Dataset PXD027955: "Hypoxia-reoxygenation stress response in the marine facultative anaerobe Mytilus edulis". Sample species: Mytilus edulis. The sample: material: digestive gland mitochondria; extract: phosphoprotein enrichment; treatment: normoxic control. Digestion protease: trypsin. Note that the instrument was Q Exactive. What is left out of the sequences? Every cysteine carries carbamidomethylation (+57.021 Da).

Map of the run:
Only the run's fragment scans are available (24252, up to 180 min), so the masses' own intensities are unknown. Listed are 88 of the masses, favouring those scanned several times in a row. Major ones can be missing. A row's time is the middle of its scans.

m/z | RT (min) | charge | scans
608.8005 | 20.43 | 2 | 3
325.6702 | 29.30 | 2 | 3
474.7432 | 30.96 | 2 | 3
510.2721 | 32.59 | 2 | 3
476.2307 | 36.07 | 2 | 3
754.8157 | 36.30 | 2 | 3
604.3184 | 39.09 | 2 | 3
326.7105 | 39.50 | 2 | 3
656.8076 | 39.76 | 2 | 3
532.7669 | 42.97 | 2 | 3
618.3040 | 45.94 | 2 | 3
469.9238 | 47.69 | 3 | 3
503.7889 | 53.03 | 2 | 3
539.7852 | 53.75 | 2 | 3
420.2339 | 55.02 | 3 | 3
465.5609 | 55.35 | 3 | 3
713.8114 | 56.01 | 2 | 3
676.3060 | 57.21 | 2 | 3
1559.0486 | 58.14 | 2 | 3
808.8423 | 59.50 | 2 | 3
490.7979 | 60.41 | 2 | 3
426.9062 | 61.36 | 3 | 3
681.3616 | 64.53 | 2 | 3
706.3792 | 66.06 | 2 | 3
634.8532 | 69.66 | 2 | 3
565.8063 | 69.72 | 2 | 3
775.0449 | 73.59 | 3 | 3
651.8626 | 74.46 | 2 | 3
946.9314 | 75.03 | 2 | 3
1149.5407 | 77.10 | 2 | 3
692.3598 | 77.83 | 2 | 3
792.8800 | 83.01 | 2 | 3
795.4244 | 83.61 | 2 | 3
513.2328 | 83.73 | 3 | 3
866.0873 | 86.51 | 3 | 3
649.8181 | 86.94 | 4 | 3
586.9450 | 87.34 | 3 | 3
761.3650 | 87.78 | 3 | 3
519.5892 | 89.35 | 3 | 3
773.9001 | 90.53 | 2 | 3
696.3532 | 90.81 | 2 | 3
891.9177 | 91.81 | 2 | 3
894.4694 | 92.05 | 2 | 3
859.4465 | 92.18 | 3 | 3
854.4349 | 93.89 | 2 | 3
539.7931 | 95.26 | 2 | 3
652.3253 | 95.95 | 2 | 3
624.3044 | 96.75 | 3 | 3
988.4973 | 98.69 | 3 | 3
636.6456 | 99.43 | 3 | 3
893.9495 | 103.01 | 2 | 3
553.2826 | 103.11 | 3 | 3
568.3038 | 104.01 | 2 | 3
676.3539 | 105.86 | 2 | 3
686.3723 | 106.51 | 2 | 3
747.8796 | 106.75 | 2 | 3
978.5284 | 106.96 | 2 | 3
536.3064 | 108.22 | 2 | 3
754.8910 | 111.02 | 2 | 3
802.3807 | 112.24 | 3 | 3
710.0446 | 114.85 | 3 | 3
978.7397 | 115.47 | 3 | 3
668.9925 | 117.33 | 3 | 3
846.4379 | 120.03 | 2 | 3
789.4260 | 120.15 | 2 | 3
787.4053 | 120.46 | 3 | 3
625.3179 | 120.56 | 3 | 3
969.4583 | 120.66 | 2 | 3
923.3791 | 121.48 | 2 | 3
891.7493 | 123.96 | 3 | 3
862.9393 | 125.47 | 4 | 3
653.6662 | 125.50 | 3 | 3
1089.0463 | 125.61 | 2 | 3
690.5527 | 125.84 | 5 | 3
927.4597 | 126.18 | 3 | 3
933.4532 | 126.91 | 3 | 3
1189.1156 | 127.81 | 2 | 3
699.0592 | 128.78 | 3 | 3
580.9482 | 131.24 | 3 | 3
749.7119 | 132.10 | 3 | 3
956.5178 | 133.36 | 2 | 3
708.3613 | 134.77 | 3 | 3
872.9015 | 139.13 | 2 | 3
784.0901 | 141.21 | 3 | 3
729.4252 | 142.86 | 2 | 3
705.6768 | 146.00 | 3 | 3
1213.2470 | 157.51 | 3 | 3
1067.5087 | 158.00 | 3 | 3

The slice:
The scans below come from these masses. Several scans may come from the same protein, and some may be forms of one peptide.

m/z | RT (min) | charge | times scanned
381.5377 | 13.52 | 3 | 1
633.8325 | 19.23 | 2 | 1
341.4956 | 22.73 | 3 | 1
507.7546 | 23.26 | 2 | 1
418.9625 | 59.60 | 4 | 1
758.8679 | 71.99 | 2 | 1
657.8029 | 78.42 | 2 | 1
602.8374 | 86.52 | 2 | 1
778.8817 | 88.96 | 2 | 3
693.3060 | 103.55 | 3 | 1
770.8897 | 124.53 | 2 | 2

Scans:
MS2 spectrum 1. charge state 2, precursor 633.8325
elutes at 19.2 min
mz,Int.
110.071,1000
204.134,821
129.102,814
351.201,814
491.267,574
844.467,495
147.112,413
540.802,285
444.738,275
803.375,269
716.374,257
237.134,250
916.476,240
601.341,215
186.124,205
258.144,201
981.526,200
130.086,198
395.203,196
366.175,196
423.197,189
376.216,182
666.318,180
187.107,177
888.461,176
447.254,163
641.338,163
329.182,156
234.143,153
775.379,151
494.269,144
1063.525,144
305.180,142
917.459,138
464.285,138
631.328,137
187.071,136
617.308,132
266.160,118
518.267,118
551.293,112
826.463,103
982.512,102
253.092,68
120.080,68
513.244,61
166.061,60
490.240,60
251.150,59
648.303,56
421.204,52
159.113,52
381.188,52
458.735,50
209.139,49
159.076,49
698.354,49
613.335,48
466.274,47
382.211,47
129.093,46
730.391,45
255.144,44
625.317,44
Proposed sequence: ADVHKDHIFGK
Confidence: very high
Protein: RP-L5e (MEDL_49987, A0A8S3U208)
Fragment matches: 110.071 (immonium H), 120.080 (immonium F), 129.102 (y1-H2O), 130.086 (y1-NH3), 147.112 (y1), 159.076 (a2), 186.124 (y2-H2O), 187.071 (b2), 187.107 (y2-NH3), 204.134 (y2), 209.139 (int(VH-CO)), 237.134 (int(VH)), 251.150 (int(HI)), 253.092 (int(DH)), 258.144 (a3), 266.160 (int(HK)), 351.201 (y3), 366.175 (int(DHI)), 381.188 (int(HKD)), 395.203 (a4), 423.197 (b4), 447.254 (y4-NH3), 458.735 (b8^2+), 464.285 (y4), 491.267 (y8^2+), 494.269 (int(KDHI)), 513.244 (int(DHIF)), 540.802 (y9^2+), 551.293 (b5), 601.341 (y5), 625.317 (precursor-NH3^2+), 648.303 (b6-H2O), 666.318 (b6), 698.354 (y6-H2O), 716.374 (y6), 775.379 (a7), 803.375 (b7), 826.463 (y7-H2O), 844.467 (y7), 981.526 (y8), 1063.525 (b9)

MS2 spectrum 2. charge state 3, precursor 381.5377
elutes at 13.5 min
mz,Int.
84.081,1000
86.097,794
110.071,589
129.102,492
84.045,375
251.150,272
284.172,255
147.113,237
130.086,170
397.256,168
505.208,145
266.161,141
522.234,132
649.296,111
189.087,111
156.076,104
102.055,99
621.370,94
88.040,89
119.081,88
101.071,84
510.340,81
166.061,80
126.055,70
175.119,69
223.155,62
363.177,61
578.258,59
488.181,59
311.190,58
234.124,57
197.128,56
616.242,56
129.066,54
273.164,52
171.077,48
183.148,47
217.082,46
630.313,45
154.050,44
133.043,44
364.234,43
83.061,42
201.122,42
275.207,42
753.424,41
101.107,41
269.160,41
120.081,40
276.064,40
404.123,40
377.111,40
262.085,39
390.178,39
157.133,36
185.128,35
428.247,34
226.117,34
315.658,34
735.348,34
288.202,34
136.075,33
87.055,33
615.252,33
Proposed sequence: KTCDQLLHK
Confidence: very high
Protein: proton-translocating NAD(P)(+) transhydrogenase (MEDL_67650, A0A8S3VGK0)
Fragment matches: 84.045 (immonium Q-NH3), 84.081 (immonium K-NH3), 86.097 (immonium L/I), 88.040 (immonium D), 101.071 (immonium Q), 101.107 (a1), 110.071 (immonium H), 129.102 (y1-H2O), 130.086 (y1-NH3), 133.043 (immonium C(cam)), 147.113 (y1), 266.161 (y2-H2O), 284.172 (y2), 311.190 (y5-NH3^2+), 364.234 (int(LLH)), 377.111 (int(TCD)), 390.178 (b3), 397.256 (y3), 404.123 (int(CDQ)), 488.181 (b4-NH3), 505.208 (b4), 510.340 (y4), 615.252 (b5-H2O), 616.242 (b5-NH3), 621.370 (y5-NH3), 753.424 (y6)

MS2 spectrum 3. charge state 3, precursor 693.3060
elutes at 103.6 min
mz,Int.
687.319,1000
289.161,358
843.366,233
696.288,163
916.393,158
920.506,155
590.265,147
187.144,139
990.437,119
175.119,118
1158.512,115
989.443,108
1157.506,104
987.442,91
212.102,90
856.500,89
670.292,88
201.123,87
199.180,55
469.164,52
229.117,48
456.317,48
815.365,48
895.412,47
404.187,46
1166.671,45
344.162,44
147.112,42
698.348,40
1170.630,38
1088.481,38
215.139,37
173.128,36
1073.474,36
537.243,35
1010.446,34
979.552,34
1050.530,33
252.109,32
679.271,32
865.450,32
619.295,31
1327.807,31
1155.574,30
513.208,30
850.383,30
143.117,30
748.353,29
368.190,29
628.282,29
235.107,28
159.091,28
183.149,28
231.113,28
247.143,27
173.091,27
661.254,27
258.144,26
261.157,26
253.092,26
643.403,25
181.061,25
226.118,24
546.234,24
Proposed sequence: LNHDTDFFTANDPWDNR
Confidence: very high
Protein: 1,4-alpha-glucan branching enzyme (MEDL_23370, A0A8S3RKR2)
Fragment matches: 159.091 (immonium W), 173.091 (int(TA)), 175.119 (y1), 252.109 (int(NH)), 253.092 (int(HD)), 289.161 (y2), 344.162 (y5^2+), 404.187 (y3), 469.164 (int(HDTD)), 513.208 (int(NDPW)), 537.243 (b9-H2O^2+), 546.234 (b9^2+), 590.265 (y4), 670.292 (y5-NH3), 679.271 (b6-NH3), 687.319 (y5), 696.288 (b6), 815.365 (a7), 843.366 (b7), 916.393 (y7), 987.442 (y8), 990.437 (b8), 1073.474 (b9-H2O), 1088.481 (y9)

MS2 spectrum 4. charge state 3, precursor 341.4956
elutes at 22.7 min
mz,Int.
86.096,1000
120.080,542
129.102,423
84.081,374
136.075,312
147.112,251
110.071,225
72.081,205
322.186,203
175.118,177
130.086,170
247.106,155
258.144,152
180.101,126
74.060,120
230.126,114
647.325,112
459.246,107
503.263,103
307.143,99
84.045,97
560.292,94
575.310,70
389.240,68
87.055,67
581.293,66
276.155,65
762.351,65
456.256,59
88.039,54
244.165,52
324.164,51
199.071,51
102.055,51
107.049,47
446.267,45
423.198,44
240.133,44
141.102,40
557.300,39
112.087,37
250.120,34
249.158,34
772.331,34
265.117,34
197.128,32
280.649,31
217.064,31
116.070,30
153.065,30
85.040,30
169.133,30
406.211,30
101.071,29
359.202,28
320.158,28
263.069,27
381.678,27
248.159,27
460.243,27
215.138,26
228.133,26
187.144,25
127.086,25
Proposed sequence: LM[Oxidation]DSTHFR
Confidence: very high
Protein: Fibrinogen-related protein 8 (MEDL_46924, A0A8S3TV58)
Fragment matches: 74.060 (immonium T), 86.096 (immonium L/I), 88.039 (immonium D), 110.071 (immonium H), 112.087 (immonium R-NH3), 120.080 (immonium F), 175.118 (y1), 197.128 (b2-CH4SO), 230.126 (y3^2+), 263.069 (int(M[Oxidation]D)), 280.649 (y4^2+), 322.186 (y2), 324.164 (y5^2+), 381.678 (y6^2+), 459.246 (y3), 560.292 (y4), 647.325 (y5), 762.351 (y6)

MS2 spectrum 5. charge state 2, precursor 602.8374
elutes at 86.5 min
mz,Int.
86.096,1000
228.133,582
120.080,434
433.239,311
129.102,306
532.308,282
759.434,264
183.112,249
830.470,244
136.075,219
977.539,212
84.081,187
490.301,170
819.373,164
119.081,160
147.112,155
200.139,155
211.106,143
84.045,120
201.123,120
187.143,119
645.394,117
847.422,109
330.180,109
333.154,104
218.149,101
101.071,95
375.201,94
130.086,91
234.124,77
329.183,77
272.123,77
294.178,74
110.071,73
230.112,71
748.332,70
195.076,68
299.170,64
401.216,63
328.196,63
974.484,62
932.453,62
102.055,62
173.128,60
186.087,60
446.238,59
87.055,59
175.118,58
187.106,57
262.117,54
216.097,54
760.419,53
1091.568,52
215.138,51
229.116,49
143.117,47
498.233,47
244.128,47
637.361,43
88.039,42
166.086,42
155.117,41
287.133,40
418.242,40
Proposed sequence: LNFANIVSQAK
Confidence: very high
Protein: Uncharacterized protein (MEDL_55867, A0A8S3UIQ6)
Fragment matches: 84.045 (immonium Q-NH3), 84.081 (immonium K-NH3), 86.096 (immonium L/I), 87.055 (immonium N), 101.071 (immonium Q), 120.080 (immonium F), 129.102 (y1-H2O), 130.086 (y1-NH3), 147.112 (y1), 186.087 (int(AN)), 187.106 (int(VS)), 200.139 (a2), 201.123 (y2-NH3), 211.106 (b2-NH3), 216.097 (int(SQ)), 218.149 (y2), 228.133 (b2), 234.124 (int(NF-CO)), 262.117 (int(NF)), 287.133 (int(SQA)), 299.170 (int(ANI)), 328.196 (y3-H2O), 329.183 (y3-NH3), 333.154 (int(NFA)), 375.201 (b3), 418.242 (a4), 433.239 (y4), 446.238 (b4), 532.308 (y5), 645.394 (y6), 759.434 (y7), 830.470 (y8), 977.539 (y9)

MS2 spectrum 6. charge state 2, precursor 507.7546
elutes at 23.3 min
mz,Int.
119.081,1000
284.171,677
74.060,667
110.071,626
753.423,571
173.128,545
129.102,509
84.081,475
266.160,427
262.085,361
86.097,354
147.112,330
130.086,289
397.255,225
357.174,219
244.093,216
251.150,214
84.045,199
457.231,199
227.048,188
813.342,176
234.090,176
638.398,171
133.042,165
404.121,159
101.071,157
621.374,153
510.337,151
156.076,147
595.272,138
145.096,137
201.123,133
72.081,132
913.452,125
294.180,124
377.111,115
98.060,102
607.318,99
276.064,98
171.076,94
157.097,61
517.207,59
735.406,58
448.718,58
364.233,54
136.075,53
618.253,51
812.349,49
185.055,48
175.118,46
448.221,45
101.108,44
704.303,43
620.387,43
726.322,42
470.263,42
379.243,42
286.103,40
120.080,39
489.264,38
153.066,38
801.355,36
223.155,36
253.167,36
Against scan 2, the neutral mass is about 128.10 Da lighter. Shared peaks include scan 2's y1, y2, y3, y4 and y6. Moved by the same mass: scan 2's b3 to 262.085 (b2 here), b4 to 377.111 (b3 here).
Proposed sequence: TCDQLLHK
Confidence: very high
Protein: proton-translocating NAD(P)(+) transhydrogenase (MEDL_67650, A0A8S3VGK0)
Fragment matches: 74.060 (a1), 84.045 (immonium Q-NH3), 84.081 (immonium K-NH3), 86.097 (immonium L/I), 101.071 (immonium Q), 101.108 (immonium K), 110.071 (immonium H), 129.102 (y1-H2O), 130.086 (y1-NH3), 133.042 (immonium C(cam)), 147.112 (y1), 223.155 (int(LH-CO)), 234.090 (a2), 244.093 (int(DQ)), 251.150 (int(LH)), 262.085 (b2), 266.160 (y2-H2O), 276.064 (int(CD)), 284.171 (y2), 357.174 (int(DQL)), 364.233 (int(LLH)), 377.111 (b3), 379.243 (y3-H2O), 397.255 (y3), 404.121 (int(CDQ)), 448.221 (y7-H2O^2+), 448.718 (y7-NH3^2+), 457.231 (y7^2+), 470.263 (int(DQLL)), 510.337 (y4), 517.207 (int(CDQL)), 618.253 (b5), 621.374 (y5-NH3), 638.398 (y5), 735.406 (y6-H2O), 753.423 (y6), 913.452 (y7)

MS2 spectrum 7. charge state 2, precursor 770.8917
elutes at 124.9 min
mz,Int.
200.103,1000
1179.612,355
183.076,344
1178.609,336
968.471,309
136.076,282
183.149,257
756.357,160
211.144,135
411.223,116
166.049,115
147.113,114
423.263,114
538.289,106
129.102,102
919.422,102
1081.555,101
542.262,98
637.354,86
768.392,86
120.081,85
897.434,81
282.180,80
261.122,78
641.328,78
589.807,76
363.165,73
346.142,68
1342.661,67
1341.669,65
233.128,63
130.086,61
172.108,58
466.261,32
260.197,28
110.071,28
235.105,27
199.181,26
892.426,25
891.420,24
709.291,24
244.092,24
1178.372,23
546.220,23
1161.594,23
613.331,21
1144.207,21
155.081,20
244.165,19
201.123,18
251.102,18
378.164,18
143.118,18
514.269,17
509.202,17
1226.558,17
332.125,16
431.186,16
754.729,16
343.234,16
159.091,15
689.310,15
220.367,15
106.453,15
Proposed sequence: AQYPIAEMVDYLK
Confidence: very high
Protein: proton-translocating NAD(P)(+) transhydrogenase (MEDL_67650, A0A8S3VGK0)
Fragment matches: 129.102 (y1-H2O), 130.086 (y1-NH3), 136.076 (immonium Y), 147.113 (y1), 172.108 (a2), 183.076 (b2-NH3), 183.149 (int(PI-CO)), 200.103 (b2), 211.144 (int(PI)), 233.128 (int(YP-CO)), 260.197 (y2), 261.122 (int(YP)), 282.180 (int(PIA)), 332.125 (int(AEM)), 346.142 (b3-NH3), 363.165 (b3), 378.164 (int(VDY)), 411.223 (int(PIAE)), 423.263 (y3), 509.202 (int(MVDY)), 538.289 (y4), 542.262 (int(PIAEM)), 589.807 (y10^2+), 637.354 (y5), 641.328 (int(PIAEMV)), 756.357 (b7-NH3), 768.392 (y6), 897.434 (y7), 968.471 (y8), 1081.555 (y9), 1161.594 (y10-NH3), 1178.609 (y10), 1179.612 (y10 iso1), 1341.669 (y11), 1342.661 (y11 iso1)

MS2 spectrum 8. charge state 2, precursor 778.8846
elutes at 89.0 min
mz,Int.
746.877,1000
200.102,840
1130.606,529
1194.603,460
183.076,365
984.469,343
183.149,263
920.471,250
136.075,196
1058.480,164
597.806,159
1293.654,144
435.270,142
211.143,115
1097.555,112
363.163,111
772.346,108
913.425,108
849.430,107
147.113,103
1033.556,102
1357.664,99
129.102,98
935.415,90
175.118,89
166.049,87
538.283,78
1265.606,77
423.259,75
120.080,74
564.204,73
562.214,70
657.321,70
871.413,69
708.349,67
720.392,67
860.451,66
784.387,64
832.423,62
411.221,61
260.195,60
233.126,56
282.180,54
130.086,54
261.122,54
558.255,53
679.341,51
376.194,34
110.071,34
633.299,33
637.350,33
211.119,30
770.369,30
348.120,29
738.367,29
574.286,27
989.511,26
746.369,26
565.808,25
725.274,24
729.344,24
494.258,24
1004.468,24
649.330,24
Against scan 7, this peptide measures about 15.99 Da heavier. The peaks in common include scan 7's b2, b3, y1, y2, y3, y4 and y5. Moved by the same mass: scan 7's y6 to 784.387, y7 to 913.425, y8 to 984.469, y9 to 1097.555, y10 to 1194.603.
Proposed sequence: AQYPIAEM[Oxidation]VDYLK
Confidence: very high
Protein: proton-translocating NAD(P)(+) transhydrogenase (MEDL_67650, A0A8S3VGK0)
Fragment matches: 129.102 (y1-H2O), 130.086 (y1-NH3), 136.075 (immonium Y), 147.113 (y1), 183.076 (b2-NH3), 183.149 (int(PI-CO)), 200.102 (b2), 211.143 (int(PI)), 233.126 (int(YP-CO)), 260.195 (y2), 261.122 (int(YP)), 282.180 (int(PIA)), 348.120 (int(AEM[Oxidation])), 363.163 (b3), 411.221 (int(PIAE)), 423.259 (y3), 538.283 (y4), 558.255 (int(PIAEM[Oxidation])), 565.808 (y10-CH4SO^2+), 597.806 (y10^2+), 637.350 (y5), 657.321 (int(PIAEM[Oxidation]V)), 679.341 (y11^2+), 720.392 (y6-CH4SO), 770.369 (precursor-NH3^2+), 784.387 (y6), 849.430 (y7-CH4SO), 913.425 (y7), 920.471 (y8-CH4SO), 984.469 (y8), 1033.556 (y9-CH4SO), 1097.555 (y9), 1130.606 (y10-CH4SO), 1194.603 (y10), 1357.664 (y11)

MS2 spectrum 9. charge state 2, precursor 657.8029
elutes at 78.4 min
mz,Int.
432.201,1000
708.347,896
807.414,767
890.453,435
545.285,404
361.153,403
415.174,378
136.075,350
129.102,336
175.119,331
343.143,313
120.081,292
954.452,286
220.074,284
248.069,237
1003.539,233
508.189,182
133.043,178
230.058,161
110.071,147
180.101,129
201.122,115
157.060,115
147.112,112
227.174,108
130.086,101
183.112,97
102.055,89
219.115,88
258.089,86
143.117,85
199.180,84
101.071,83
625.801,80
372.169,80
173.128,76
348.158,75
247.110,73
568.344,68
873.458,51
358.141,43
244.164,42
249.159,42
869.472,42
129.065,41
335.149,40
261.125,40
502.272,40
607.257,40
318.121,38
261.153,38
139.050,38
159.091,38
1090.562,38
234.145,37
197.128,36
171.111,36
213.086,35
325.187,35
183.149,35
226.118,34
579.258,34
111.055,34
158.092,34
Proposed sequence: CSLM[Oxidation]VYIPCR
Confidence: very high
Protein: 1,4-alpha-glucan branching enzyme (MEDL_23370, A0A8S3RKR2)
Fragment matches: 133.043 (a1), 136.075 (immonium Y), 158.092 (y1-NH3), 173.128 (int(SL-CO)), 175.119 (y1), 183.112 (int(SL-H2O)), 201.122 (int(SL)), 219.115 (int(M[Oxidation]V-CO)), 220.074 (a2), 230.058 (b2-H2O), 247.110 (int(M[Oxidation]V)), 248.069 (b2), 258.089 (int(PC)), 261.125 (int(LM[Oxidation])), 318.121 (y2-NH3), 335.149 (y2), 343.143 (b3-H2O), 348.158 (int(SLM[Oxidation])), 361.153 (b3), 415.174 (y3-NH3), 432.201 (y3), 508.189 (b4), 545.285 (y4), 579.258 (a5), 607.257 (b5), 625.801 (precursor-CH4SO^2+), 708.347 (y5), 807.414 (y6), 890.453 (y7-CH4SO), 954.452 (y7), 1003.539 (y8-CH4SO), 1090.562 (y9-CH4SO)

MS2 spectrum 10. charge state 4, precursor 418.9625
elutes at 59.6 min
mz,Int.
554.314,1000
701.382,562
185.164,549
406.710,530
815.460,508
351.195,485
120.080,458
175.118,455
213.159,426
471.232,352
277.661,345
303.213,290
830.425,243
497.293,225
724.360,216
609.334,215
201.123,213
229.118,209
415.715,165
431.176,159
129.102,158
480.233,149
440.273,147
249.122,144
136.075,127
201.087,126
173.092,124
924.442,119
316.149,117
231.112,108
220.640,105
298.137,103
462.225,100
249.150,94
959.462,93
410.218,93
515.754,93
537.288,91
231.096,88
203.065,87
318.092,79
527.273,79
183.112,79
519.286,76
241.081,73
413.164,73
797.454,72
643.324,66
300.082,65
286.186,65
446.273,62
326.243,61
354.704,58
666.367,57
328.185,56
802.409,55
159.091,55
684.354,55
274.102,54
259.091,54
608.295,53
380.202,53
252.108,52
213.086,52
Proposed sequence: LVLDSDAEEFGGHKR
Confidence: very high
Protein: 1,4-alpha-glucan branching enzyme (MEDL_23370, A0A8S3RKR2)
Fragment matches: 120.080 (immonium F), 173.092 (int(AE-CO)), 175.118 (y1), 185.164 (a2), 201.087 (int(AE)), 201.123 (int(LD-CO)), 203.065 (int(DS)), 213.159 (b2), 220.640 (y3^2+), 229.118 (int(LD)), 231.096 (int(EE-CO)), 241.081 (int(EE-H2O)), 249.150 (y4^2+), 252.108 (int(GGH)), 259.091 (int(EE)), 274.102 (int(SDA)), 277.661 (y5^2+), 286.186 (y2-NH3), 298.137 (int(LDS-H2O)), 300.082 (int(DSD-H2O)), 303.213 (y2), 316.149 (int(LDS)), 318.092 (int(DSD)), 326.243 (b3), 328.185 (int(VLD)), 351.195 (y6^2+), 380.202 (int(GGHK)), 406.710 (y7-H2O^2+), 415.715 (y7^2+), 431.176 (int(LDSD)), 440.273 (y3), 471.232 (y8-H2O^2+), 480.233 (y8^2+), 497.293 (y4), 515.754 (y9^2+), 537.288 (y5-NH3), 554.314 (y5), 643.324 (b6), 684.354 (y6-NH3), 701.382 (y6), 830.425 (y7), 959.462 (y8)

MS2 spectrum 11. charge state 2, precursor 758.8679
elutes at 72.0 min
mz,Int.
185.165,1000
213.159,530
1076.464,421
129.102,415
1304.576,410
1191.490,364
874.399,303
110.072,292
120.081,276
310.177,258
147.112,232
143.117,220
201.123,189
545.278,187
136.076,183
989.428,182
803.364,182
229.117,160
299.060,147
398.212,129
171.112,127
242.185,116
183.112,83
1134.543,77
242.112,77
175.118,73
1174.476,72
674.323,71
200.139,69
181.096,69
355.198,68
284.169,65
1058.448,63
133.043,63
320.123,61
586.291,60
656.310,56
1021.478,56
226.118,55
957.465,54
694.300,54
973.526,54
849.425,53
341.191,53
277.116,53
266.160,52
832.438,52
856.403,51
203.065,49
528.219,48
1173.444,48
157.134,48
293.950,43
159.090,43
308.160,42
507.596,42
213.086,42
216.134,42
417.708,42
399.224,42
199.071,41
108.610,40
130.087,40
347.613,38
Relative to scan 10, this peptide measures about 156.10 Da lighter. Shared peaks include that scan's b2. Shifted by that mass: scan 10's y2 to 147.112 (y1 here), y3 to 284.169 (y2 here), y4 to 341.191 (y3 here), y5 to 398.212 (y4 here), y6 to 545.278 (y5 here).
Proposed sequence: LVLDSDAEEFGGHK
Confidence: very high
Protein: 1,4-alpha-glucan branching enzyme (MEDL_23370, A0A8S3RKR2)
Fragment matches: 110.072 (immonium H), 120.081 (immonium F), 129.102 (y1-H2O), 130.087 (y1-NH3), 147.112 (y1), 185.165 (a2), 201.123 (int(LD-CO)), 203.065 (int(DS)), 213.159 (b2), 229.117 (int(LD)), 266.160 (y2-H2O), 277.116 (int(EF)), 284.169 (y2), 341.191 (y3), 398.212 (y4), 545.278 (y5), 656.310 (y6-H2O), 674.323 (y6), 803.364 (y7), 856.403 (y8-H2O), 874.399 (y8), 989.428 (y9), 1058.448 (y10-H2O), 1076.464 (y10), 1174.476 (y11-NH3), 1191.490 (y11), 1304.576 (y12)

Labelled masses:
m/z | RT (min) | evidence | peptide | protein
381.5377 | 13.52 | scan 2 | KTCDQLLHK | proton-translocating NAD(P)(+) transhydrogenase (A0A8S3VGK0)
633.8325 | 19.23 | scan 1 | ADVHKDHIFGK | RP-L5e (A0A8S3U208)
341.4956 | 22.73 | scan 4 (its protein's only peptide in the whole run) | LM[Oxidation]DSTHFR | Fibrinogen-related protein 8 (A0A8S3TV58) (rests on one peptide)
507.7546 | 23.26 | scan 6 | TCDQLLHK | proton-translocating NAD(P)(+) transhydrogenase (A0A8S3VGK0)
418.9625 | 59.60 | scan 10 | LVLDSDAEEFGGHKR | 1,4-alpha-glucan branching enzyme (A0A8S3RKR2)
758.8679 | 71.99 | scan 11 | LVLDSDAEEFGGHK | 1,4-alpha-glucan branching enzyme (A0A8S3RKR2)
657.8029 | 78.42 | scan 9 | CSLM[Oxidation]VYIPCR | 1,4-alpha-glucan branching enzyme (A0A8S3RKR2)
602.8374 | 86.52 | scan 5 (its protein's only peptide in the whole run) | LNFANIVSQAK | Uncharacterized protein (A0A8S3UIQ6) (rests on one peptide)
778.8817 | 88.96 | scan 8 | AQYPIAEM[Oxidation]VDYLK | proton-translocating NAD(P)(+) transhydrogenase (A0A8S3VGK0)
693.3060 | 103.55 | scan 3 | LNHDTDFFTANDPWDNR | 1,4-alpha-glucan branching enzyme (A0A8S3RKR2)
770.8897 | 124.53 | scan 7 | AQYPIAEMVDYLK | proton-translocating NAD(P)(+) transhydrogenase (A0A8S3VGK0)

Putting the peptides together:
- Scans 2, 6, 7 and 8: 3 peptides of proton-translocating NAD(P)(+) transhydrogenase (MEDL_67650, A0A8S3VGK0). These scans cover residues 239-251 and 335-343 of its 351 residues.
- Scans 3, 9, 10 and 11: 4 peptides of 1,4-alpha-glucan branching enzyme (MEDL_23370, A0A8S3RKR2). These scans cover residues 637-668 and 670-679 of its 688 residues.